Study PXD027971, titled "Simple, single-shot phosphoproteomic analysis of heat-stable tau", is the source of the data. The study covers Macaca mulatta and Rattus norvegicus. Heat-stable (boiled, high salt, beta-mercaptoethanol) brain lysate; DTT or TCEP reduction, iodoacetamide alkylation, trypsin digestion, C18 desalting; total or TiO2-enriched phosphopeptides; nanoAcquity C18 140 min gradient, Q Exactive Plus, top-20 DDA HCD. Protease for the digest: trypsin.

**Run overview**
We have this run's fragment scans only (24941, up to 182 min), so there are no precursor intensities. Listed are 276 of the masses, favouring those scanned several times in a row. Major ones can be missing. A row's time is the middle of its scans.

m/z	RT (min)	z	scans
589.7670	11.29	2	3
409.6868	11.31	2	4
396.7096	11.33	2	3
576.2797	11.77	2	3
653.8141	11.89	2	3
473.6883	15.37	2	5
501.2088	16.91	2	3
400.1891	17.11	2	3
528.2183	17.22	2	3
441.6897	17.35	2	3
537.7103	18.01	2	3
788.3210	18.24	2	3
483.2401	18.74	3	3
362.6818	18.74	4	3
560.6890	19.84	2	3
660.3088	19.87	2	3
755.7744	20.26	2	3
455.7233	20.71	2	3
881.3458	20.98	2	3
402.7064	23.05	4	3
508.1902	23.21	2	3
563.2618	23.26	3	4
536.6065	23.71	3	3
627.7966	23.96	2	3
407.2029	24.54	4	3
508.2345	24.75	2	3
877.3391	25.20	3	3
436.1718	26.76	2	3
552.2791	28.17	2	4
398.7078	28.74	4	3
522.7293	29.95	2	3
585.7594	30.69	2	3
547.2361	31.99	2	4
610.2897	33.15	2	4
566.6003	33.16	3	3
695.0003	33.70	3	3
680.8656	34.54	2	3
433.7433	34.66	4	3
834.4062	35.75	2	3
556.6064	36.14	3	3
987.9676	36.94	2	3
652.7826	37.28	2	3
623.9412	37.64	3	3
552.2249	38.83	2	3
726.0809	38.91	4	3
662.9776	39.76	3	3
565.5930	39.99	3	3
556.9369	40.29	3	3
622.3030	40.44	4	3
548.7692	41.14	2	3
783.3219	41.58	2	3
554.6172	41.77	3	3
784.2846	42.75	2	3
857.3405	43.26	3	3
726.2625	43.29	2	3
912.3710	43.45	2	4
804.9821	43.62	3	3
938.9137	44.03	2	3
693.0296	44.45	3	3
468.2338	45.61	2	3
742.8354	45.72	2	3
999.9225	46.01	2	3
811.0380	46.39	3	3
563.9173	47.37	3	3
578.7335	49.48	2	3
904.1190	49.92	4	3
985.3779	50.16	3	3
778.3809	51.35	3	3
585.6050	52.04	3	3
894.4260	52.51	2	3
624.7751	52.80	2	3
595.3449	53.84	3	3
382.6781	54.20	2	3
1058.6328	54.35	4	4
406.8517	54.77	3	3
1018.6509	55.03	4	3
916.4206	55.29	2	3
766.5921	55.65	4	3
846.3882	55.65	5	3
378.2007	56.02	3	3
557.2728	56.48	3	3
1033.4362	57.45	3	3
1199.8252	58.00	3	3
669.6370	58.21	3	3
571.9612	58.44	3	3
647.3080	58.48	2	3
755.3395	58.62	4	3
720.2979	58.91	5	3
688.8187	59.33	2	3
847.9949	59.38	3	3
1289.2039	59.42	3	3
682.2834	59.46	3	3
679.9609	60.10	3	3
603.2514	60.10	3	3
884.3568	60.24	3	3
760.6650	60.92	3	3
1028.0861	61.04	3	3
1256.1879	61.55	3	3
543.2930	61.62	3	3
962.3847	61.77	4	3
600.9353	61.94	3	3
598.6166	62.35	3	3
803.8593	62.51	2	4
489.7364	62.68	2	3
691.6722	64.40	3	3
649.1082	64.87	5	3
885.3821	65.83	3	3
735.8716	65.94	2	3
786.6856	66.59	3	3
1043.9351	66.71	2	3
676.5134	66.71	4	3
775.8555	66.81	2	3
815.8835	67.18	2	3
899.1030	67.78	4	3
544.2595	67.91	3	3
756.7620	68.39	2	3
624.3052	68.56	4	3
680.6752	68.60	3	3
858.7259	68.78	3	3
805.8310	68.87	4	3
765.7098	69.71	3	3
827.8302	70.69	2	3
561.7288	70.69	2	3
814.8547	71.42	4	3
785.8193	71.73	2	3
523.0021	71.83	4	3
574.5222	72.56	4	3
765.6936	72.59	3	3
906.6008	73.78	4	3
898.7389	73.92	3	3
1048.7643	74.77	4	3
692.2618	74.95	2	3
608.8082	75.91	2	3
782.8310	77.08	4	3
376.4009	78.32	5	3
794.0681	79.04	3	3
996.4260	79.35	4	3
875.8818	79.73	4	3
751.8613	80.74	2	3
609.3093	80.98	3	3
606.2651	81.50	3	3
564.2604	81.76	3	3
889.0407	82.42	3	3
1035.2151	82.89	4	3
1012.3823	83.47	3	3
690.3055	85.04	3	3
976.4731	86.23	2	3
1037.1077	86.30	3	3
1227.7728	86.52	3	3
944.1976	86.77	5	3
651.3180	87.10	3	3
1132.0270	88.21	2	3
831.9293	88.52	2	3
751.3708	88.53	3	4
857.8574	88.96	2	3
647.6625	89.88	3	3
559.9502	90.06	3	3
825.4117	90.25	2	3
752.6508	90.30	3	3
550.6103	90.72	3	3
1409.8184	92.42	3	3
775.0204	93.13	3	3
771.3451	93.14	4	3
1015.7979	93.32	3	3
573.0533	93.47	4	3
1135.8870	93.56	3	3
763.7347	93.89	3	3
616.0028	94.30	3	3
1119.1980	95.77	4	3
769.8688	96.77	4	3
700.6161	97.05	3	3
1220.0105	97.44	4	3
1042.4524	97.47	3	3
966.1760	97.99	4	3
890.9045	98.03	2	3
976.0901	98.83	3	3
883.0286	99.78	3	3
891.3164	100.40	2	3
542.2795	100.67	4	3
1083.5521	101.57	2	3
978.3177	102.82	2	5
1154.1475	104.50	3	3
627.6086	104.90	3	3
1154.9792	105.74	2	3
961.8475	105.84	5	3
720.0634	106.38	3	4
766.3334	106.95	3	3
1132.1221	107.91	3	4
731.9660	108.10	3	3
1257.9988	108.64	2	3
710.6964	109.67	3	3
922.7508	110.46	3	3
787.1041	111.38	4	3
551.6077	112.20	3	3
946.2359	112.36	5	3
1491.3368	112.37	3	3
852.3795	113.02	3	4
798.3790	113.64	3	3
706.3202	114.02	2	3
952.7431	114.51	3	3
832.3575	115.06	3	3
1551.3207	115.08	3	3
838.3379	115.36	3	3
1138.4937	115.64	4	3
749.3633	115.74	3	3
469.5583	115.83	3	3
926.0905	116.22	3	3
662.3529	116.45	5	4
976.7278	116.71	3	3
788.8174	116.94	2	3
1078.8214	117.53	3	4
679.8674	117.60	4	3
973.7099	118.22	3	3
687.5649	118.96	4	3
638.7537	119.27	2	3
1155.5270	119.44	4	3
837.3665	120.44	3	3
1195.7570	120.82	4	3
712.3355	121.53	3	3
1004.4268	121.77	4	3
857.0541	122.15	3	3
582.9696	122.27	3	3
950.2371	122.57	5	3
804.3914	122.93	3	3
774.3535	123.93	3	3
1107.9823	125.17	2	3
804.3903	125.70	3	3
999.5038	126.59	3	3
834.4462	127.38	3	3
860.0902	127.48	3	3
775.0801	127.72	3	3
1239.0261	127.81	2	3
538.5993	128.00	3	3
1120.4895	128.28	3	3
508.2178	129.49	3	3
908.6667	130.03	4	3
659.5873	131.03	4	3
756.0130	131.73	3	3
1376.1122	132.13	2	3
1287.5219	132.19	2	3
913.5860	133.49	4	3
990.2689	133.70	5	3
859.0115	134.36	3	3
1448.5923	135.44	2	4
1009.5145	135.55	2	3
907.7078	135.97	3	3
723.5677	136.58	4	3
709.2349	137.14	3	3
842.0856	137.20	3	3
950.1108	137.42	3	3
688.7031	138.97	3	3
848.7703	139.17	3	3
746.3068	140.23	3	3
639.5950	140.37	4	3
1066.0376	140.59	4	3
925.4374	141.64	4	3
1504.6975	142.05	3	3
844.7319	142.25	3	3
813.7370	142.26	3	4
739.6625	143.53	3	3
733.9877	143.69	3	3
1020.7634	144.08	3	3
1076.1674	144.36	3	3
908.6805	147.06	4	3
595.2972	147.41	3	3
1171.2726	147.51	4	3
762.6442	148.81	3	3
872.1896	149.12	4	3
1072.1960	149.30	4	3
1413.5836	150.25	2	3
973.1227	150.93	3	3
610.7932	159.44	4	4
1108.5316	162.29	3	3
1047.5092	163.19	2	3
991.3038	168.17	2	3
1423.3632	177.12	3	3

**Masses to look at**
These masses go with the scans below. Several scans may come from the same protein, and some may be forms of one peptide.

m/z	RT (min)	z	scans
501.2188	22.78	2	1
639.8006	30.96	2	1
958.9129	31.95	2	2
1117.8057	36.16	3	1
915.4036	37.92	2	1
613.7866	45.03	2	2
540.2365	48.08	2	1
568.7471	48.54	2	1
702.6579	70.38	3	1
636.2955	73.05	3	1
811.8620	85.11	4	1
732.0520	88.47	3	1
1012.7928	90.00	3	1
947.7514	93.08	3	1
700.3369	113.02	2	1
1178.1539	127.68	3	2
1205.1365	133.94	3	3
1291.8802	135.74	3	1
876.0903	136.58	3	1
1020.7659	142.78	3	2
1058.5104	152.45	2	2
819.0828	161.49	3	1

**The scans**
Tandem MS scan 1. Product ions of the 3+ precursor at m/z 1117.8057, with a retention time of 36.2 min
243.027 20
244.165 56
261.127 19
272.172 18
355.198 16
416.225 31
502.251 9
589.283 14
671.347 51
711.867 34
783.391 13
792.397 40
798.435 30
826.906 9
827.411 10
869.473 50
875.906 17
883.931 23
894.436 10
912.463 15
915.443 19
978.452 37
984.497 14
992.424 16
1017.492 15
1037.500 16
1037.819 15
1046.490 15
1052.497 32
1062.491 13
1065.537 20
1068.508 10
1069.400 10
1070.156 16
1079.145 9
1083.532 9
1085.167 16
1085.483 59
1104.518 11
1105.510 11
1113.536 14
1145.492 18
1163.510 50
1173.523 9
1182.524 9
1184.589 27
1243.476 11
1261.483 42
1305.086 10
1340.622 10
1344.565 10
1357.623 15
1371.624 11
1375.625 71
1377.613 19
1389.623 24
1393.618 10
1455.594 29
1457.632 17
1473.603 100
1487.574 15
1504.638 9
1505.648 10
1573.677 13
Labelled peaks: nothing assigned
Shortlist: none found

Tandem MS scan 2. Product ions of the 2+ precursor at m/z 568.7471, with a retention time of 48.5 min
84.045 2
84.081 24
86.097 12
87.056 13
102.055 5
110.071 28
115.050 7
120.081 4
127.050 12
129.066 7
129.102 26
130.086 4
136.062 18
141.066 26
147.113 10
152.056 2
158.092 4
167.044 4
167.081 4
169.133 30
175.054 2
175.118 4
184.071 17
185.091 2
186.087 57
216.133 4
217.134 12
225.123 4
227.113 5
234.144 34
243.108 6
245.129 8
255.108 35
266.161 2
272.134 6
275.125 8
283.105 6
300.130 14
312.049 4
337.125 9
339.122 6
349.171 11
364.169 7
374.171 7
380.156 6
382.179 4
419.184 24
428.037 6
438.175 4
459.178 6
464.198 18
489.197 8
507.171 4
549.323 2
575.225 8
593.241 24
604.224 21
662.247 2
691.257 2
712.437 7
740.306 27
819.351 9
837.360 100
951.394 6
Labelled peaks:
m/z 84.045: imm. E-H2O
m/z 84.081: imm. K-NH3
m/z 87.056: a2
m/z 102.055: imm. E
m/z 115.050: b2
m/z 120.081: imm. F
m/z 129.066: int GA
m/z 129.102: y1-H2O
m/z 130.086: y1-NH3
m/z 147.113: y1
m/z 158.092: a3
m/z 186.087: b3
m/z 216.133: y2-H2O
m/z 217.134: int PF-CO
m/z 234.144: y2
m/z 243.108: int GAN
m/z 245.129: int PF
m/z 272.134: a4
m/z 283.105: b4-NH3
m/z 300.130: b4
m/z 349.171: y3
m/z 374.171: int PFE
m/z 380.156: b5-NH3
m/z 419.184: y7(2+)
m/z 464.198: y4
m/z 489.197: int PFED
m/z 507.171: int FEDD
m/z 575.225: y5-H2O
m/z 593.241: y5
m/z 604.224: int PFEDD
m/z 691.257: int PFEDDS
m/z 740.306: y6
m/z 819.351: y7-H2O
m/z 837.360: y7
Shortlist:
* GGANPFEDDSK (confidence 99%)
From: Protein kinase C and casein kinase substrate in neurons protein 1 (PACSIN1, G7MRS0)

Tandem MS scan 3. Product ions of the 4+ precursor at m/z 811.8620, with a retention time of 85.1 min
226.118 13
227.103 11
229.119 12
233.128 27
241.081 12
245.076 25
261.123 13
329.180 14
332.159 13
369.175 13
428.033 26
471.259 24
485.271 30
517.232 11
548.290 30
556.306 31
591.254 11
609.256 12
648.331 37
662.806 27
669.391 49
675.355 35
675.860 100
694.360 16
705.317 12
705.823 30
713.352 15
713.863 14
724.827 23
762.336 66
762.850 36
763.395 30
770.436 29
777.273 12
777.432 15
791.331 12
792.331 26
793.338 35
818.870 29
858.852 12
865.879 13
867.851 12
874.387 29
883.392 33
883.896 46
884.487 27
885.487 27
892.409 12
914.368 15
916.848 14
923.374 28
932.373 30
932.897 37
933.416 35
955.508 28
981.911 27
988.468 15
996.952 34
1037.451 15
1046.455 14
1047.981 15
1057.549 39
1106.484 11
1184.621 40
Labelled peaks:
m/z 329.180: b3
m/z 369.175: b4-NH3
m/z 485.271: b5
m/z 548.290: b12-H2O(2+)
m/z 556.306: b6
m/z 609.256: y5-H3PO4
m/z 669.391: b7
m/z 770.436: b8
m/z 867.851: y16-H3PO4(2+)
m/z 884.487: b9
m/z 885.487: b9 13C
m/z 916.848: y16(2+)
m/z 932.373: y17-H3PO4(2+)
m/z 955.508: b10
m/z 981.911: y18-H3PO4(2+)
m/z 1184.621: b13
Shortlist:
* KAEGVALTNATGAVESTS(ph)QAGDRGSVS(ph)SYDR (confidence 15%)
* KAEGVALTNATGAVESTS(ph)QAGDRGSVSS(ph)YDR (confidence 10%)
* KAEGVALTNATGAVESTSQAGDRGS(ph)VSS(ph)YDR (confidence 10%)
* KAEGVALTNATGAVESTSQAGDRGS(ph)VS(ph)SYDR (confidence 10%)
From: Protein kinase C and casein kinase substrate in neurons protein 1 (PACSIN1, G7MRS0), if the peptide is right

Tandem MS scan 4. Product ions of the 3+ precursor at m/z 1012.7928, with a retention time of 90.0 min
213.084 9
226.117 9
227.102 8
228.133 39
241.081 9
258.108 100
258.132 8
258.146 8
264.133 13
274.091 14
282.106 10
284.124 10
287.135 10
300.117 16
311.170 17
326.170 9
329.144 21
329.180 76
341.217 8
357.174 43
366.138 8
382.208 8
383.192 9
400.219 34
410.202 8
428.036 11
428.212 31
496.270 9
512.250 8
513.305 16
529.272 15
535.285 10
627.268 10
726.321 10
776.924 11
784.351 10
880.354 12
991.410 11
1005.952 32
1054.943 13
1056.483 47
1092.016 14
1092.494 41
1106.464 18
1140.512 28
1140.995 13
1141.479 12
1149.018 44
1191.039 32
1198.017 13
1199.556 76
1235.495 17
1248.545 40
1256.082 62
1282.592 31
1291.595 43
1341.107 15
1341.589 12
Labelled peaks:
m/z 228.133: int GVA
m/z 258.108: b3
m/z 287.135: int TNA
m/z 329.180: a4
m/z 341.217: int GVAL
m/z 357.174: b4
m/z 400.219: a5
m/z 410.202: b5-H2O
m/z 428.212: b5
m/z 627.268: y5
m/z 784.351: y15-H3PO4(2+)
m/z 1005.952: y20-H3PO4(2+)
m/z 1054.943: y20(2+)
m/z 1056.483: y21-H3PO4(2+)
m/z 1092.016: y22-H3PO4(2+)
m/z 1106.464: y9
m/z 1140.995: y22(2+)
m/z 1149.018: y23-H3PO4(2+)
m/z 1198.017: y23(2+)
m/z 1199.556: y24-H3PO4(2+)
m/z 1248.545: y24(2+)
m/z 1256.082: y25-H3PO4(2+)
m/z 1291.595: y26-H3PO4(2+)
Shortlist:
* AEGVALTNATGAVESTSQAGDRGS(ph)VSSYDR (confidence 50%)
* AEGVALTNATGAVESTS(ph)QAGDRGSVSSYDR (confidence 10%)
* AEGVALTNATGAVESTSQAGDRGSVS(ph)SYDR (confidence 10%)
* AEGVALTNATGAVESTSQAGDRGSVSS(ph)YDR (confidence 5%)
From: Protein kinase C and casein kinase substrate in neurons protein 1 (PACSIN1, G7MRS0), if the peptide is right

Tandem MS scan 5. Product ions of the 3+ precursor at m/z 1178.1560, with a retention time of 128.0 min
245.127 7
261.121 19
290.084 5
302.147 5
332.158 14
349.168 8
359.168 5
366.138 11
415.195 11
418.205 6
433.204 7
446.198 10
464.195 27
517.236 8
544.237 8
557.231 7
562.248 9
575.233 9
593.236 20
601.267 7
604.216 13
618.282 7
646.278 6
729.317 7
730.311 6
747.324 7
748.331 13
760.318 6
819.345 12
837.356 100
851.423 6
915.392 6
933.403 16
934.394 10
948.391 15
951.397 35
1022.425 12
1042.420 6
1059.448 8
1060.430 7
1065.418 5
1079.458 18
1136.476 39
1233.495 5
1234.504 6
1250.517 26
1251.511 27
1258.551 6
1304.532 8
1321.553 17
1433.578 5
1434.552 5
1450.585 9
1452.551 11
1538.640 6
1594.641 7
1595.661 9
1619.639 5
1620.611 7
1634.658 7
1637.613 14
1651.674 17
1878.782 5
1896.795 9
Relative to scan 2, the neutral mass is about 2395.97 Da heavier. The peaks in common include scan 2's y3, y4, y5 and y7.
Labelled peaks:
m/z 245.127: int PF
m/z 261.121: int PY
m/z 302.147: int PFG
m/z 332.158: int PYA
m/z 349.168: y3
m/z 359.168: int NPF
m/z 418.205: a4
m/z 433.204: int PYAT
m/z 446.198: b4
m/z 464.195: y4
m/z 517.236: b5
m/z 562.248: int PYATE
m/z 575.233: y5-H2O
m/z 593.236: y5
m/z 604.216: int PFEDD
m/z 618.282: b6
m/z 729.317: b7-H2O
m/z 747.324: b7
m/z 760.318: y15-H2O(2+)
m/z 819.345: y7-H2O
m/z 837.356: y7
m/z 915.392: b8-H2O
m/z 933.403: b8
m/z 948.391: y19(2+)
m/z 951.397: y8
m/z 1022.425: y9
m/z 1079.458: y10
m/z 1136.476: y11
m/z 1233.495: y12-NH3
m/z 1234.504: y12-NH3 13C
m/z 1250.517: y12
m/z 1251.511: y12 13C
m/z 1304.532: y13-NH3
m/z 1321.553: y13
m/z 1433.578: y14-NH3
m/z 1450.585: y14
m/z 1594.641: y16
m/z 1620.611: b15-NH3
m/z 1634.658: y17-NH3
m/z 1637.613: b15
m/z 1651.674: y17
m/z 1878.782: y19-NH3
Shortlist:
* GQPYATEWSDDESGNPFGGSEANGGANPFEDDSK (confidence 90%)
From: Protein kinase C and casein kinase substrate in neurons protein 1 (PACSIN1, G7MRS0)

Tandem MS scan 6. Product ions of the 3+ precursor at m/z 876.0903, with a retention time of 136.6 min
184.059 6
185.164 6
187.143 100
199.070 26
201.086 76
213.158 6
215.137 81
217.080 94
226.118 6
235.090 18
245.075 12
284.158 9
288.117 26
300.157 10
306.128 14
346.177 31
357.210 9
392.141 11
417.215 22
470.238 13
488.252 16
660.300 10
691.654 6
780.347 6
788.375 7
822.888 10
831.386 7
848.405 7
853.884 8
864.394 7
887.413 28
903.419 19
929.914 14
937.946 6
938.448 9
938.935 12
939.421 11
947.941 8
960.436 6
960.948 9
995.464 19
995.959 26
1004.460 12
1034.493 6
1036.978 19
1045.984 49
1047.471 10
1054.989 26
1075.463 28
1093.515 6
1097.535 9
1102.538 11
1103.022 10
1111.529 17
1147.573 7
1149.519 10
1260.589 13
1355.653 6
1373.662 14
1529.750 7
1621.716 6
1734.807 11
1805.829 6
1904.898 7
Labelled peaks:
m/z 185.164: int LV-CO
m/z 187.143: a2
m/z 201.086: int AE
m/z 213.158: int LV
m/z 215.137: b2
m/z 217.080: y2-H2O
m/z 235.090: y2
m/z 245.075: int DE
m/z 288.117: y3-H2O
m/z 306.128: y3
m/z 346.177: b3
m/z 392.141: int DEF
m/z 417.215: b4
m/z 470.238: b5-H2O
m/z 488.252: b5
m/z 660.300: b7
m/z 822.888: b17(2+)
m/z 887.413: b18(2+)
m/z 903.419: b9
m/z 960.436: b10
m/z 960.948: b19(2+)
m/z 995.464: b20-H2O(2+)
m/z 995.959: b20-NH3(2+)
m/z 1004.460: b20(2+)
m/z 1045.984: b21-H2O(2+)
m/z 1047.471: a11
m/z 1054.989: b21(2+)
m/z 1075.463: b11
m/z 1103.022: b22-NH3(2+)
m/z 1111.529: b22(2+)
m/z 1260.589: b13
m/z 1355.653: b14-H2O
m/z 1373.662: b14
m/z 1529.750: b16
Shortlist:
* TLMAAGDKDGDGKIGVDEFSTLVAES (confidence 99%)
From: Parvalbumin (EGK_02999, A0A8J8YLY9)

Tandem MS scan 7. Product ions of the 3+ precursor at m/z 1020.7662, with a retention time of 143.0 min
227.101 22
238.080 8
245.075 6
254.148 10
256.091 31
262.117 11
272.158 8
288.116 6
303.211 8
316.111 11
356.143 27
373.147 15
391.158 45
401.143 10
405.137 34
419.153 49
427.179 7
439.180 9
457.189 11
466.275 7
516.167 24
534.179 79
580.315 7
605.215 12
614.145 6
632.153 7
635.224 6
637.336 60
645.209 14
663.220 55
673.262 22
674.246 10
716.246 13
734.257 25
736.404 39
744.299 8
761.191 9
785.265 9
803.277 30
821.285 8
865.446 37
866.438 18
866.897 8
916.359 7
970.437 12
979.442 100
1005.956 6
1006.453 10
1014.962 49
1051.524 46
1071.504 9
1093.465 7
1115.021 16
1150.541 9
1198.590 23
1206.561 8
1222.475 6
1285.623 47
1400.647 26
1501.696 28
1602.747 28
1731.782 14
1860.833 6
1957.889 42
Labelled peaks:
m/z 227.101: int PE
m/z 245.075: int DE
m/z 254.148: int ASL-H2O
m/z 256.091: b3-H3PO4
m/z 272.158: int ASL
m/z 288.116: int EAS
m/z 303.211: y2
m/z 316.111: int DEA
m/z 356.143: int PEE
m/z 419.153: b4-H3PO4
m/z 427.179: int APEE
m/z 457.189: int PEET
m/z 466.275: y3
m/z 534.179: b5-H3PO4
m/z 580.315: y4
m/z 614.145: b5-H2O
m/z 632.153: b5
m/z 637.336: y5
m/z 663.220: b6-H3PO4
m/z 673.262: int PEETTD
m/z 734.257: b7-H3PO4
m/z 736.404: y6
m/z 761.191: b6
m/z 821.285: b8-H3PO4
m/z 865.446: y7
m/z 970.437: y16-H2O(2+)
m/z 979.442: y16(2+)
m/z 1005.956: y17-H2O(2+)
m/z 1006.453: y17-NH3(2+)
m/z 1014.962: y17(2+)
m/z 1051.524: y8
m/z 1071.504: y18(2+)
m/z 1115.021: y19(2+)
m/z 1150.541: y20(2+)
m/z 1198.590: y9
m/z 1285.623: y10
m/z 1400.647: y11
m/z 1501.696: y12
m/z 1602.747: y13
m/z 1731.782: y14
m/z 1860.833: y15
m/z 1957.889: y16
Shortlist:
* (ac)-SGS(ph)YDEASLAPEETTDSFWEVGNYKR (confidence 80%)
* (ac)-S(ph)GSYDEASLAPEETTDSFWEVGNYKR (confidence 20%)
From: Protein kinase C and casein kinase substrate in neurons protein 1 (PACSIN1, G7MRS0)

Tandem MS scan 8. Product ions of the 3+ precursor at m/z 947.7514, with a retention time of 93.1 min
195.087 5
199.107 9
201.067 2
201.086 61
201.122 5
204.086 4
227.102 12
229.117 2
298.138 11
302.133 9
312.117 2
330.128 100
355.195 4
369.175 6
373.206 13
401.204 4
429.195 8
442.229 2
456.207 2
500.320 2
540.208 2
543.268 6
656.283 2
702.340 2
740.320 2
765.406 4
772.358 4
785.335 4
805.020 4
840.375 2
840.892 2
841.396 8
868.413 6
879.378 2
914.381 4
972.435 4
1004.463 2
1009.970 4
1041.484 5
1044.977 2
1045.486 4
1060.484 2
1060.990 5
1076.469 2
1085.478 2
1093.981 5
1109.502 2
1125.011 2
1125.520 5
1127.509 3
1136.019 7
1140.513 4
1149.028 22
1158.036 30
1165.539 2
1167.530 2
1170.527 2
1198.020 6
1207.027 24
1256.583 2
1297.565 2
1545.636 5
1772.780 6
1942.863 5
Labelled peaks:
m/z 199.107: int PE-CO
m/z 201.086: b2
m/z 201.122: int VT
m/z 227.102: int PE
m/z 229.117: int EV
m/z 298.138: int PEA
m/z 302.133: a3
m/z 312.117: b3-H2O
m/z 330.128: b3
m/z 355.195: y3-H2O
m/z 369.175: int PEAA
m/z 373.206: y3
m/z 401.204: a4
m/z 429.195: b4
m/z 442.229: y4-H3PO4
m/z 456.207: int PEAAS
m/z 540.208: y4
m/z 543.268: y5-H3PO4
m/z 740.320: y6
m/z 868.413: y7
m/z 879.378: y14(2+)
m/z 1044.977: y19-H3PO4(2+)
m/z 1045.486: y19-H3PO4(2+) 13C
m/z 1093.981: y19(2+)
m/z 1109.502: y20-H3PO4(2+)
m/z 1158.036: y21-H3PO4(2+)
m/z 1198.020: y21-H2O(2+)
m/z 1207.027: y21(2+)
Shortlist:
* (ac)-SAEVPEAASAEEQKEMEDKVTS(ph)PEK (confidence 90%)
From: cAMP-regulated phosphoprotein 19 (Arpp19, Q712U5, Rattus norvegicus)

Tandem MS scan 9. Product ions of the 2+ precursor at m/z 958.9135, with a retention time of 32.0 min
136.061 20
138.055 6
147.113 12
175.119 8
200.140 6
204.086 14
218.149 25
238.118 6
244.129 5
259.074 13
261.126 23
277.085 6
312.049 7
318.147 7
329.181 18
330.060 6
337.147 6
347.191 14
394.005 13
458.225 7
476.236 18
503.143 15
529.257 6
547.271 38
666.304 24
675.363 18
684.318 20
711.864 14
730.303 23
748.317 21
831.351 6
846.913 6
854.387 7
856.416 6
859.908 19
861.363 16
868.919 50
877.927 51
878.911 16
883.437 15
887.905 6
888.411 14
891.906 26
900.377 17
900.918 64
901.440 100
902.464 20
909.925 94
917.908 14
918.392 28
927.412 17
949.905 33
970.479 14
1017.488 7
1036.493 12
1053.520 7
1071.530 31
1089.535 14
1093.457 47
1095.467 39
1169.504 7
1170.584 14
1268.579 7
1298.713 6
Labelled peaks:
m/z 147.113: y1
m/z 200.140: y2-H2O
m/z 218.149: y2
m/z 259.074: b2-H2O
m/z 277.085: b2
m/z 329.181: y3-H2O
m/z 347.191: y3
m/z 458.225: y4-H2O
m/z 476.236: y4
m/z 503.143: b4-H2O
m/z 529.257: y5-H2O
m/z 547.271: y5
m/z 675.363: y6
m/z 684.318: b6-CH4SO
m/z 730.303: b6-H2O
m/z 748.317: b6
m/z 831.351: b7-H2O
m/z 883.437: y8-H2O
m/z 909.925: precursor-H3PO4(2+)
m/z 918.392: b8-H3PO4
m/z 949.905: precursor-H2O(2+)
m/z 970.479: y9-H3PO4
m/z 1071.530: y10-H3PO4
m/z 1169.504: y10
m/z 1170.584: y11-H3PO4
m/z 1268.579: y11
Shortlist:
* EM(ox)EDKVTS(ph)PEKAEEAK (confidence 95%)
From: cAMP-regulated phosphoprotein 19 (Arpp19, Q712U5, Rattus norvegicus)

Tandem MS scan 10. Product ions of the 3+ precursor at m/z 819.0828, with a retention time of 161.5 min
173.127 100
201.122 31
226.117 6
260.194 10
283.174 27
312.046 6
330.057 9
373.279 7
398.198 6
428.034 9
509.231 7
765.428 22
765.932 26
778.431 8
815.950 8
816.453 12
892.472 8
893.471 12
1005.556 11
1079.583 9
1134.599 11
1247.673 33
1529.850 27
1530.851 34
Labelled peaks:
m/z 173.127: a2
m/z 201.122: b2
m/z 260.194: y2
m/z 283.174: int PGK
m/z 373.279: y3
m/z 398.198: b4-H3PO4
m/z 765.428: y13(2+)
m/z 765.932: y13(2+) 13C
m/z 778.431: y6
m/z 815.950: y14(2+)
m/z 816.453: y14(2+) 13C
m/z 892.472: y7
m/z 1005.556: y8
m/z 1134.599: y9
m/z 1247.673: y10
m/z 1529.850: y13
m/z 1530.851: y13 13C
Shortlist:
* TVS(ph)QESLTPGKLEINFEELLK (confidence 60%)
* TVSQES(ph)LTPGKLEINFEELLK (confidence 35%)
From: Nexilin (NEXN, F7H6A4)

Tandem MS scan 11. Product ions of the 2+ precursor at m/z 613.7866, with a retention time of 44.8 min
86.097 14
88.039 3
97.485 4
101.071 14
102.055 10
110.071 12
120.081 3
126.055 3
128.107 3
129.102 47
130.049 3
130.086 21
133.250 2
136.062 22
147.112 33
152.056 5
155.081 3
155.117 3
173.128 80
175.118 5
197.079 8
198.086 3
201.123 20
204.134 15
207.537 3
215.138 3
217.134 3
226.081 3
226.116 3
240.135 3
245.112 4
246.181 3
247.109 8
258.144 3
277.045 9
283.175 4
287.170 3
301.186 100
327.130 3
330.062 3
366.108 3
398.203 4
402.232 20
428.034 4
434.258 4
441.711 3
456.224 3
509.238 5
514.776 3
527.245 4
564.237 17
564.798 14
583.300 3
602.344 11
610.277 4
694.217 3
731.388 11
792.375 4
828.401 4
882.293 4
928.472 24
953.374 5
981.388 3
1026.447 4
Labelled peaks:
m/z 86.097: imm. L/I
m/z 101.071: imm. Q
m/z 102.055: imm. E
m/z 129.102: y1-H2O
m/z 130.086: y1-NH3
m/z 147.112: y1
m/z 155.081: int PG
m/z 173.128: a2
m/z 201.123: b2
m/z 204.134: y2
m/z 215.138: int LT
m/z 283.175: y3-H2O
m/z 301.186: y3
m/z 398.203: b4-H3PO4
m/z 402.232: y4
m/z 527.245: b5-H3PO4
m/z 564.798: precursor-H3PO4(2+)
m/z 602.344: y6
m/z 731.388: y7
m/z 828.401: b8-H3PO4
m/z 928.472: y9-H3PO4
m/z 1026.447: y9
Shortlist:
* TVS(ph)QESLTPGK (confidence 99%)
From: Nexilin (NEXN, F7H6A4)

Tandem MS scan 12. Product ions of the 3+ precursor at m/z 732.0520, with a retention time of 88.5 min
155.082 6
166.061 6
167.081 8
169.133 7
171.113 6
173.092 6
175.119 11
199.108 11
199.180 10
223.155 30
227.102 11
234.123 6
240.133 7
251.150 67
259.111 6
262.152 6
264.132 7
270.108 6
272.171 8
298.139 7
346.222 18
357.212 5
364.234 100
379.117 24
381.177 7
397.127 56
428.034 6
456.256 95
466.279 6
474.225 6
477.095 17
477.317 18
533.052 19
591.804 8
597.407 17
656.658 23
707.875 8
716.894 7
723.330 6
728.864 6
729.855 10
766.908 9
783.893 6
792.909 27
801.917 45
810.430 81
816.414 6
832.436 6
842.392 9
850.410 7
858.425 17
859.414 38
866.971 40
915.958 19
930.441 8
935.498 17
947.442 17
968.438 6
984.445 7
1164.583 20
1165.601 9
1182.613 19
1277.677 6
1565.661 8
Labelled peaks:
m/z 155.082: int TA-H2O
m/z 173.092: int TA
m/z 175.119: y1
m/z 199.108: int PE-CO
m/z 199.180: a2
m/z 223.155: int IH-CO
m/z 227.102: int PE
m/z 251.150: int IH
m/z 262.152: y2
m/z 298.139: int APE
m/z 346.222: b3-H2O
m/z 364.234: b3
m/z 381.177: y6-H2O(2+)
m/z 456.256: y4
m/z 474.225: y8(2+)
m/z 477.317: b4
m/z 656.658: y18(3+)
m/z 729.855: y13(2+)
m/z 766.908: y15-H3PO4(2+)
m/z 810.430: y16-H3PO4(2+)
m/z 850.410: y16-H2O(2+)
m/z 859.414: y16(2+)
m/z 866.971: y17-H3PO4(2+)
m/z 915.958: y17(2+)
m/z 935.498: y18-H3PO4(2+)
m/z 947.442: y8
Shortlist:
* LIHLSTAPEATLPARS(ph)PPSR (confidence 90%)
From: Adhesion G protein-coupled receptor B1 (ADGRB1, F7GRY4)

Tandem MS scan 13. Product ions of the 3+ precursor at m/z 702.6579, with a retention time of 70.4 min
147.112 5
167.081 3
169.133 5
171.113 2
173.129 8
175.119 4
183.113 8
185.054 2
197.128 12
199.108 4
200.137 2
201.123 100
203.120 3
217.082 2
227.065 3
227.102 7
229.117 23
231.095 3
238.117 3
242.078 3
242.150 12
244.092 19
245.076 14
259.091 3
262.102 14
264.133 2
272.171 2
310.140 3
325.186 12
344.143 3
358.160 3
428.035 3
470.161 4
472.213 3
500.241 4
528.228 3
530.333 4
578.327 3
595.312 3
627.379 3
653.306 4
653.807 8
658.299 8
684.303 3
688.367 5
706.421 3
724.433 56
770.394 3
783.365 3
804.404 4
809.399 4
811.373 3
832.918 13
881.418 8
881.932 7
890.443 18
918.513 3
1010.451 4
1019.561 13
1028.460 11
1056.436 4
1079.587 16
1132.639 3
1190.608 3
Labelled peaks:
m/z 147.112: y1
m/z 171.113: int PT-CO
m/z 199.108: int PT
m/z 201.123: a2
m/z 229.117: b2
m/z 242.150: int QL
m/z 244.092: int DQ
m/z 344.143: b3
m/z 530.333: y5
m/z 578.327: int PPGPTK
m/z 627.379: y6
m/z 688.367: y13(2+)
m/z 706.421: y7-H2O
m/z 724.433: y7
m/z 804.404: y15-H3PO4(2+)
m/z 832.918: y16-H3PO4(2+)
m/z 918.513: y9
m/z 1019.561: y10
m/z 1132.639: y11
Shortlist:
* DLDGS(ph)YDQLTGHPPGPTKK (confidence 99%)
From: EF-hand domain-containing protein (EGK_20004, G7N0Z7)

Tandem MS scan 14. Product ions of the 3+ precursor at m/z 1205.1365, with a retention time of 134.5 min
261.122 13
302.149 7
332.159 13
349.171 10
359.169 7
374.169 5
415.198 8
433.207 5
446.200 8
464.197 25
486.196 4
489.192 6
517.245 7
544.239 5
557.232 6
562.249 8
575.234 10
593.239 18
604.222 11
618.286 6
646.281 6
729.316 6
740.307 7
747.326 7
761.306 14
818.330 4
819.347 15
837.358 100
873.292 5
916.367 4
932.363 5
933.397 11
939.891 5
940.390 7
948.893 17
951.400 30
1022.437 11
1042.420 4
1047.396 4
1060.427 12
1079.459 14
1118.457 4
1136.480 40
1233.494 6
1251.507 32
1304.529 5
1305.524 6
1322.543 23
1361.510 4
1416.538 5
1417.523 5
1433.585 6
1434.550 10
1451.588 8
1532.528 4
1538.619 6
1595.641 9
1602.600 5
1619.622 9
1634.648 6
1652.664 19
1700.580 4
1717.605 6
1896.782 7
Labelled peaks: nothing assigned
Shortlist: none found

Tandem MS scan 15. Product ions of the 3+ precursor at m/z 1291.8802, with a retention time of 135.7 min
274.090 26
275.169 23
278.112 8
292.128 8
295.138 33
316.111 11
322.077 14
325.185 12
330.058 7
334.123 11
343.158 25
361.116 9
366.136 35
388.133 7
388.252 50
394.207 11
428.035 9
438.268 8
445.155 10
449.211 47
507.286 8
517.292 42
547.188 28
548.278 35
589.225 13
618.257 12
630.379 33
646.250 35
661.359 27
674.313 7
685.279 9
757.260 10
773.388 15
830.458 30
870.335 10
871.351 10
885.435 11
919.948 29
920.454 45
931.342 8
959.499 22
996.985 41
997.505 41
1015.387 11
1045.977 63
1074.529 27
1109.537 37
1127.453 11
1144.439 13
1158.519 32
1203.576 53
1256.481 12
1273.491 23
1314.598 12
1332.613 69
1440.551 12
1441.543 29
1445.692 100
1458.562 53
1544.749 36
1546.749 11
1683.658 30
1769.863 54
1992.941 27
Labelled peaks:
m/z 275.169: y2
m/z 316.111: int EEG
m/z 322.077: int PGS(ph)
m/z 325.185: int PQV
m/z 343.158: b3
m/z 361.116: int NMD
m/z 388.133: int EEE
m/z 388.252: y3
m/z 394.207: int APQP
m/z 438.268: int PQVL
m/z 445.155: int EEEG
m/z 517.292: y4
m/z 547.188: int PQPGS(ph)
m/z 589.225: b5
m/z 630.379: y5
m/z 685.279: b6-NH3
m/z 830.458: y7
m/z 885.435: y15(2+)
m/z 919.948: y16-H3PO4(2+)
m/z 920.454: y16-H3PO4(2+) 13C
m/z 959.499: y8
m/z 996.985: y18-H3PO4(2+)
m/z 1015.387: b9-H3PO4
m/z 1045.977: y18(2+)
m/z 1074.529: y9
m/z 1109.537: y20-H3PO4(2+)
m/z 1144.439: b10-H3PO4
m/z 1158.519: y20(2+)
m/z 1203.576: y10
m/z 1273.491: b11-H3PO4
m/z 1314.598: y11-H2O
m/z 1332.613: y11
m/z 1445.692: y12
m/z 1458.562: b14-H3PO4
m/z 1544.749: y13
m/z 1683.658: b16-H3PO4
m/z 1769.863: y15
m/z 1992.941: y18-H3PO4
Shortlist:
* VENMDIS(ph)DEEEGGAPQPGS(ph)PQVLEEDEAELELQK with an M+2 precursor (confidence 99%)
From: Spliceosome associated factor 1, recruiter of U4/U6.U5 tri-snRNP (SART1, H9G1L4)

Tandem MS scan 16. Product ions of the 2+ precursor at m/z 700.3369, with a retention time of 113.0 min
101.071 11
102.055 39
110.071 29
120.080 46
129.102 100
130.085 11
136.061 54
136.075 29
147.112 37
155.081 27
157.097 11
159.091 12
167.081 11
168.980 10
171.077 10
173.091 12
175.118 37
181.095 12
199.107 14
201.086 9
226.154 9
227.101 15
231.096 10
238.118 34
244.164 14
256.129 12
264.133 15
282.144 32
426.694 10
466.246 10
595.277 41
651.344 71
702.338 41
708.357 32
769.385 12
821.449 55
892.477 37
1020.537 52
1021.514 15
Labelled peaks:
m/z 101.071: imm. Q
m/z 102.055: imm. E
m/z 120.080: imm. F
m/z 175.118: y1
m/z 181.095: b2-H3PO4
m/z 199.107: int PT
m/z 282.144: b3-H3PO4
m/z 466.246: y4
m/z 595.277: y5
m/z 651.344: precursor-H3PO4(2+)
m/z 708.357: y6
m/z 821.449: y7
m/z 892.477: y8
m/z 1020.537: y9
Shortlist:
* T(ph)PTQALLESGFR (confidence 85%)
* TPT(ph)QALLESGFR (confidence 15%)
From: Tensin-1 (EGK_04781, G7N8W0)

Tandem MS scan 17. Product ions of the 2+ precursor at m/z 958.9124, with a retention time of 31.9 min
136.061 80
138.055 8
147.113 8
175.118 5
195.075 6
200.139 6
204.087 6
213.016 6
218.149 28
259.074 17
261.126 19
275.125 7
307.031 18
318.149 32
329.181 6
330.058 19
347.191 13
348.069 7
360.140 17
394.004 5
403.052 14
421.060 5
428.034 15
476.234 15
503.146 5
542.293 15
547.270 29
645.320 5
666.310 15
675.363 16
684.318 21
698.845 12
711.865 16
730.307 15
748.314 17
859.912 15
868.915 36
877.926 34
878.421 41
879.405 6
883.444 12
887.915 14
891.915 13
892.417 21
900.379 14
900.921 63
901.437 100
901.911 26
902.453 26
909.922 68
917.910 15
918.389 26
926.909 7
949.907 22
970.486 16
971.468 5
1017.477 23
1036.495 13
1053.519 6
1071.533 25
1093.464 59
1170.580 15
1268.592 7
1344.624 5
Same precursor as scan 9 and at about the same time. The peaks in common include scan 9's b6, y1, y2, y3, y4, y5 and y6.
Labelled peaks:
m/z 147.113: y1
m/z 200.139: y2-H2O
m/z 218.149: y2
m/z 259.074: b2-H2O
m/z 329.181: y3-H2O
m/z 347.191: y3
m/z 476.234: y4
m/z 503.146: b4-H2O
m/z 547.270: y5
m/z 675.363: y6
m/z 684.318: b6-CH4SO
m/z 730.307: b6-H2O
m/z 748.314: b6
m/z 883.444: y8-H2O
m/z 909.922: precursor-H3PO4(2+)
m/z 918.389: b8-H3PO4
m/z 926.909: precursor-CH4SO(2+)
m/z 949.907: precursor-H2O(2+)
m/z 970.486: y9-H3PO4
m/z 1071.533: y10-H3PO4
Shortlist:
* EM(ox)EDKVTS(ph)PEKAEEAK (confidence 95%)
From: cAMP-regulated phosphoprotein 19 (Arpp19, Q712U5, Rattus norvegicus)

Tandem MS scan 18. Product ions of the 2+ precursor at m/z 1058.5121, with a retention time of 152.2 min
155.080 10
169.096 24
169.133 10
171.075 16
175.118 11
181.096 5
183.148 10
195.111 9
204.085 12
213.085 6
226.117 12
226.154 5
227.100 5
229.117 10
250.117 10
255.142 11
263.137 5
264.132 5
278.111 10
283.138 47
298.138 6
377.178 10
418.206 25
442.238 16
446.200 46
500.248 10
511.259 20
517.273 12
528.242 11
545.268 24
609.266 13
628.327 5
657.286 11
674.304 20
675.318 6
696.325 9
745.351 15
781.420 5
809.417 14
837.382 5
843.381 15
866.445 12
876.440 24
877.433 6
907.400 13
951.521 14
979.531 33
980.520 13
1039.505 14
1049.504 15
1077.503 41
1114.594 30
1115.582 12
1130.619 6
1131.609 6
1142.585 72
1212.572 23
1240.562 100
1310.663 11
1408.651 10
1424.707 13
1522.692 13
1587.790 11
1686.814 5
Labelled peaks:
m/z 169.096: int PA
m/z 229.117: int LD
m/z 250.117: int NY-CO
m/z 263.137: int YV
m/z 278.111: int NY
m/z 283.138: int PAN
m/z 377.178: int NYV
m/z 442.238: b4
m/z 446.200: int YPAN
m/z 511.259: b5-H3PO4
m/z 545.268: int PANYV
m/z 809.417: b8-H3PO4
m/z 843.381: b15(2+)
m/z 866.445: b9-H3PO4
m/z 876.440: y8
m/z 907.400: b8
m/z 979.531: b10-H3PO4
m/z 1039.505: y9
m/z 1049.504: precursor-H2O(2+)
m/z 1077.503: b10
m/z 1142.585: b11-H3PO4
m/z 1212.572: a11
m/z 1240.562: b11
m/z 1408.651: b13
m/z 1424.707: b14-H3PO4
m/z 1522.692: b14
m/z 1587.790: b15-H3PO4
Shortlist:
* GRLDS(ph)GQLGLYPANYVEAI (confidence 99%)
From: Protein kinase C and casein kinase substrate in neurons protein 1 (PACSIN1, G7MRS0)

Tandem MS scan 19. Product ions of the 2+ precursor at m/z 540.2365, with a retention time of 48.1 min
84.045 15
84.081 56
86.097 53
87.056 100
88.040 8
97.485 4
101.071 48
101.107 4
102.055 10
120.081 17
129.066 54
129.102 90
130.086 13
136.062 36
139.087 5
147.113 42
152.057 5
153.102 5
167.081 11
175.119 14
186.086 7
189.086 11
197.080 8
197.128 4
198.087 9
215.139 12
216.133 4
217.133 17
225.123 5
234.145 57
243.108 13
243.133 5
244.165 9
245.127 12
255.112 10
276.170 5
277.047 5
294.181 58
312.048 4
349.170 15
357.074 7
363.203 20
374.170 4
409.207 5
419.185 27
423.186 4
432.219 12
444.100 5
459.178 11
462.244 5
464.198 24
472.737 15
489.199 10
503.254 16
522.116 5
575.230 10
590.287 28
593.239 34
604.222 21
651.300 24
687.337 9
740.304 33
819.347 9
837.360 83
Compared with scan 2, the neutral mass is about 57.02 Da lighter. The peaks in common include that scan's y1, y2, y3, y4, y5, y6, y7 and y7(2+). Moved by the same mass: that scan's b3 to 129.066 (b2 here), b4 to 243.108 (b3 here).
Labelled peaks:
m/z 84.045: imm. E-H2O
m/z 84.081: imm. K-NH3
m/z 87.056: imm. N
m/z 88.040: imm. D
m/z 101.071: a2
m/z 101.107: imm. K
m/z 102.055: imm. E
m/z 120.081: imm. F
m/z 129.066: b2
m/z 129.102: y1-H2O
m/z 130.086: y1-NH3
m/z 147.113: y1
m/z 216.133: y2-H2O
m/z 234.145: y2
m/z 243.108: b3
m/z 349.170: y3
m/z 374.170: int PFE
m/z 419.185: y7(2+)
m/z 464.198: y4
m/z 489.199: int PFED
m/z 575.230: y5-H2O
m/z 593.239: y5
m/z 604.222: int PFEDD
m/z 740.304: y6
m/z 819.347: y7-H2O
m/z 837.360: y7
Shortlist:
* GANPFEDDSK (confidence 99%)
From: Protein kinase C and casein kinase substrate in neurons protein 1 (PACSIN1, G7MRS0)

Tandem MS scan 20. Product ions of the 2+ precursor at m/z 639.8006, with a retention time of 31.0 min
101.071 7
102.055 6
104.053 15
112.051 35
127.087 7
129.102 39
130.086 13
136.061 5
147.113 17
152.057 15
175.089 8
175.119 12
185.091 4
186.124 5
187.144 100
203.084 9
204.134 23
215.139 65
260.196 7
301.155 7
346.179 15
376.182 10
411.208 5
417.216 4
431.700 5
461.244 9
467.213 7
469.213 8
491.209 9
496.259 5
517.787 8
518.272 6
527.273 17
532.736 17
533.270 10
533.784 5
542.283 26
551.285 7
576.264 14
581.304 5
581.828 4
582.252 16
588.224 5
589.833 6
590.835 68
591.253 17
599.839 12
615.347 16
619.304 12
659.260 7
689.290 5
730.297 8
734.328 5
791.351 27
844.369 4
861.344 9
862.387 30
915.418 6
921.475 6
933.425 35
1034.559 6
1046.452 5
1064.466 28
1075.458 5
Compared with scan 6, the neutral mass is about 1347.66 Da lighter. Recurring here: scan 6's b2, b3 and b4.
Labelled peaks:
m/z 104.053: imm. M
m/z 129.102: y1-H2O
m/z 130.086: y1-NH3
m/z 147.113: y1
m/z 175.089: int MA-CO
m/z 186.124: y2-H2O
m/z 187.144: a2
m/z 203.084: int MA
m/z 204.134: y2
m/z 215.139: b2
m/z 346.179: b3
m/z 376.182: y4
m/z 417.216: b4
m/z 431.700: y9(2+)
m/z 467.213: y10(2+)
m/z 491.209: y5
m/z 532.736: y11(2+)
m/z 619.304: y6
m/z 734.328: y7
m/z 791.351: y8
m/z 862.387: y9
m/z 915.418: y10-H2O
m/z 933.425: y10
m/z 1046.452: y11-H2O
m/z 1064.466: y11
Shortlist:
* TLMAAGDKDGDGK (confidence 99%)
From: Parvalbumin (EGK_02999, A0A8J8YLY9)

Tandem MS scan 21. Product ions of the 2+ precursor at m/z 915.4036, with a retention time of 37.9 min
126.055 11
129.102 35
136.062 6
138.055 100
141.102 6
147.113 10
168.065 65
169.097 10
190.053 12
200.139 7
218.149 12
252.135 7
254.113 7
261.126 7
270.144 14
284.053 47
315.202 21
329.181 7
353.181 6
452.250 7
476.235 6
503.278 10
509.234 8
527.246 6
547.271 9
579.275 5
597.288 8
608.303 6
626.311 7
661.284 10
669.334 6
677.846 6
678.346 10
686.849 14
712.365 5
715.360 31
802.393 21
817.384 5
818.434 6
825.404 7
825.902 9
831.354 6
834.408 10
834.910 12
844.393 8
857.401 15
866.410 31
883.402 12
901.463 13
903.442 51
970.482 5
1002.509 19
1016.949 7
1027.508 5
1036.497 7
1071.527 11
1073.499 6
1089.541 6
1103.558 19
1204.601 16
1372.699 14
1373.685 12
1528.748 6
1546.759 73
Against scan 17, the neutral mass is about 87.02 Da lighter. Shared peaks include that scan's y1, y2, y4 and y5. Moved by the same mass: scan 17's b6 to 661.284 (b5 here).
Labelled peaks:
m/z 129.102: y1-H2O
m/z 147.113: y1
m/z 190.053: b1
m/z 200.139: y2-H2O
m/z 218.149: y2
m/z 329.181: y3-H2O
m/z 476.235: y4
m/z 547.271: y5
m/z 597.288: b5-CH4SO
m/z 661.284: b5
m/z 831.354: b7-H3PO4
m/z 866.410: precursor-H3PO4(2+)
m/z 883.402: precursor-CH4SO(2+)
m/z 901.463: y8
m/z 970.482: y9-H3PO4
m/z 1071.527: y10-H3PO4
Shortlist:
* (ac)-M(ox)EDKVTS(ph)PEKAEEAK (confidence 80%)
* (ac)-M(ox)EDKVT(ph)SPEKAEEAK (confidence 10%)
From: cAMP-regulated phosphoprotein 19 (Arpp19, Q712U5, Rattus norvegicus)

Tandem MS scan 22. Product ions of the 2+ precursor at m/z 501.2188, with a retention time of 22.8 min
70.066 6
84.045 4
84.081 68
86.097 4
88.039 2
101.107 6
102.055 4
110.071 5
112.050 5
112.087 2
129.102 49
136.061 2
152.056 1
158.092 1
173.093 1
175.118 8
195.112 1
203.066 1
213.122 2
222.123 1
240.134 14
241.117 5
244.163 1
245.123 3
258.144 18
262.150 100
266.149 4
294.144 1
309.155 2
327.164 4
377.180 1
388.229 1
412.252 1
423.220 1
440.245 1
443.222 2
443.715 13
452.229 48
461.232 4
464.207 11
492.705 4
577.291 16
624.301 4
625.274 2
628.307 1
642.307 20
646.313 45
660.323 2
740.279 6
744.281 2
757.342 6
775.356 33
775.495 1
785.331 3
Labelled peaks:
m/z 84.045: imm. E-H2O
m/z 84.081: imm. K-NH3
m/z 86.097: imm. L/I
m/z 88.039: imm. D
m/z 101.107: a1
m/z 102.055: imm. E
m/z 112.087: imm. R-NH3
m/z 158.092: y1-NH3
m/z 175.118: y1
m/z 203.066: int SD
m/z 240.134: b2-H2O
m/z 241.117: b2-NH3
m/z 245.123: y2-NH3
m/z 258.144: b2
m/z 262.150: y2
m/z 327.164: b3-H3PO4
m/z 377.180: y3
m/z 440.245: b4-H3PO4
m/z 452.229: precursor-H3PO4(2+)
m/z 464.207: y4
m/z 492.705: precursor-NH3(2+)
m/z 577.291: y5
m/z 642.307: b6-H3PO4
m/z 646.313: y6-H3PO4
m/z 740.279: b6
m/z 744.281: y6
m/z 775.356: y7-H3PO4
Shortlist:
* KES(ph)LSDSR (confidence 99%)
From: EF-hand domain-containing protein (EGK_20004, G7N0Z7)

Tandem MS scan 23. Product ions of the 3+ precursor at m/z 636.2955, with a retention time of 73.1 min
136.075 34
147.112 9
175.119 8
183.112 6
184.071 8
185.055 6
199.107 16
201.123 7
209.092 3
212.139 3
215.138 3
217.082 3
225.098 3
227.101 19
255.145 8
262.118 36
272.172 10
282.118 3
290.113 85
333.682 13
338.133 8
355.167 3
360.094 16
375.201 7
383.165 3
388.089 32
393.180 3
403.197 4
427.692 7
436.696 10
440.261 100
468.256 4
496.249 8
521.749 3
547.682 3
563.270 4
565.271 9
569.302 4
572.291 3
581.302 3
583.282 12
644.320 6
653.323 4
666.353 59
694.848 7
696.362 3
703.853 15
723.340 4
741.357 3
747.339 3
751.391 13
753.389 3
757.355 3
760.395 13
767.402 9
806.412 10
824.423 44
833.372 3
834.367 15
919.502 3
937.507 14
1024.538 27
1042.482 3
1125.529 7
Labelled peaks:
m/z 136.075: imm. Y
m/z 175.119: y1
m/z 183.112: int SL-H2O
m/z 199.107: int TP
m/z 201.123: int SL
m/z 209.092: int PE-H2O
m/z 215.138: int IT
m/z 225.098: int HS
m/z 227.101: int PE
m/z 255.145: y2-NH3
m/z 272.172: y2
m/z 282.118: int SGH
m/z 290.113: b3-H3PO4
m/z 333.682: y6(2+)
m/z 360.094: a3
m/z 375.201: y7-H2O(2+)
m/z 383.165: int TSGH
m/z 388.089: b3
m/z 393.180: b8-H3PO4(2+)
m/z 403.197: b4-H3PO4
m/z 436.696: b9-H3PO4(2+)
m/z 440.261: y4
m/z 521.749: b11-H3PO4(2+)
m/z 569.302: y5
m/z 572.291: y11-H2O(2+)
m/z 581.302: y11(2+)
m/z 644.320: y13-H2O(2+)
m/z 653.323: y13(2+)
m/z 666.353: y6
m/z 694.848: y14-H2O(2+)
m/z 703.853: y14(2+)
m/z 751.391: y15-H2O(2+)
m/z 760.395: y15(2+)
m/z 767.402: y7
m/z 806.412: y8-H2O
m/z 824.423: y8
m/z 919.502: y9-H2O
m/z 937.507: y9
m/z 1024.538: y10
Shortlist:
* S(ph)GYITSGHSLGTPEPAPR (confidence 99%)
From: Tensin-1 (EGK_04781, G7N8W0)

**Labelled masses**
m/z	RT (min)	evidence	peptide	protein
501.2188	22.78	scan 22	KES(ph)LSDSR	EF-hand domain-containing protein (G7N0Z7)
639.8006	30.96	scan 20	TLMAAGDKDGDGK	Parvalbumin (A0A8J8YLY9)
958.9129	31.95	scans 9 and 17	EM(ox)EDKVTS(ph)PEKAEEAK	Arpp19
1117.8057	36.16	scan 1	unlabelled	-
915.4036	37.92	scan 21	(ac)-M(ox)EDKVTS(ph)PEKAEEAK (site uncertain)	Arpp19
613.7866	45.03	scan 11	TVS(ph)QESLTPGK	NEXN
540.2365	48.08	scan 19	GANPFEDDSK	PACSIN1
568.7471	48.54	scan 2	GGANPFEDDSK	PACSIN1
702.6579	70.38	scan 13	DLDGS(ph)YDQLTGHPPGPTKK	EF-hand domain-containing protein (G7N0Z7)
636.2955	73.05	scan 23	S(ph)GYITSGHSLGTPEPAPR	Tensin-1 (G7N8W0)
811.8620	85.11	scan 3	KAEGVALTNATGAVESTS(ph)QAGDRGSVS(ph)SYDR (only a guess)	PACSIN1, if the peptide is right
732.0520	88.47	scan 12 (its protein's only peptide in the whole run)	LIHLSTAPEATLPARS(ph)PPSR	ADGRB1 (rests on one peptide)
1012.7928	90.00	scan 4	AEGVALTNATGAVESTSQAGDRGS(ph)VSSYDR (uncertain)	PACSIN1, if the peptide is right
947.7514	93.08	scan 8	(ac)-SAEVPEAASAEEQKEMEDKVTS(ph)PEK	Arpp19
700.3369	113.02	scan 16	T(ph)PTQALLESGFR (site uncertain)	Tensin-1 (G7N8W0)
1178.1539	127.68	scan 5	GQPYATEWSDDESGNPFGGSEANGGANPFEDDSK	PACSIN1
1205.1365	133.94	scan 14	unlabelled	-
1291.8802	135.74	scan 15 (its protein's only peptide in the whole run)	VENMDIS(ph)DEEEGGAPQPGS(ph)PQVLEEDEAELELQK with an M+2 precursor	SART1 (rests on one peptide)
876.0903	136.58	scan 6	TLMAAGDKDGDGKIGVDEFSTLVAES	Parvalbumin (A0A8J8YLY9)
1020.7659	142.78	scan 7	(ac)-SGS(ph)YDEASLAPEETTDSFWEVGNYKR (site uncertain)	PACSIN1
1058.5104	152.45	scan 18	GRLDS(ph)GQLGLYPANYVEAI	PACSIN1
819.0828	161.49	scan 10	TVS(ph)QESLTPGKLEINFEELLK (site uncertain)	NEXN

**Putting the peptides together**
- Scans 2, 5, 7, 18 and 19: 5 peptides of Protein kinase C and casein kinase substrate in neurons protein 1 (PACSIN1, G7MRS0). These scans cover residues 2-27, 353-386 and 426-444 of its 444 residues. Scans 3 and 4 may belong here too.
- Scans 6 and 20: 2 peptides of Parvalbumin (EGK_02999, A0A8J8YLY9). These scans cover residues 85-110 of its 110 residues.
- Scans 8, 9, 17 and 21: 3 peptides of cAMP-regulated phosphoprotein 19 (Arpp19, Q712U5, Rattus norvegicus). These scans cover residues 2-31 of its 112 residues.
- Scans 10 and 11: 2 peptides of Nexilin (NEXN, F7H6A4). These scans cover residues 363-383 of its 675 residues.
- Scans 13 and 22: 2 peptides of EF-hand domain-containing protein (EGK_20004, G7N0Z7). These scans cover residues 7-33 of its 285 residues.
- Scans 16 and 23: 2 peptides of Tensin-1 (EGK_04781, G7N8W0). These scans cover residues 771-788 and 1112-1123 of its 1744 residues.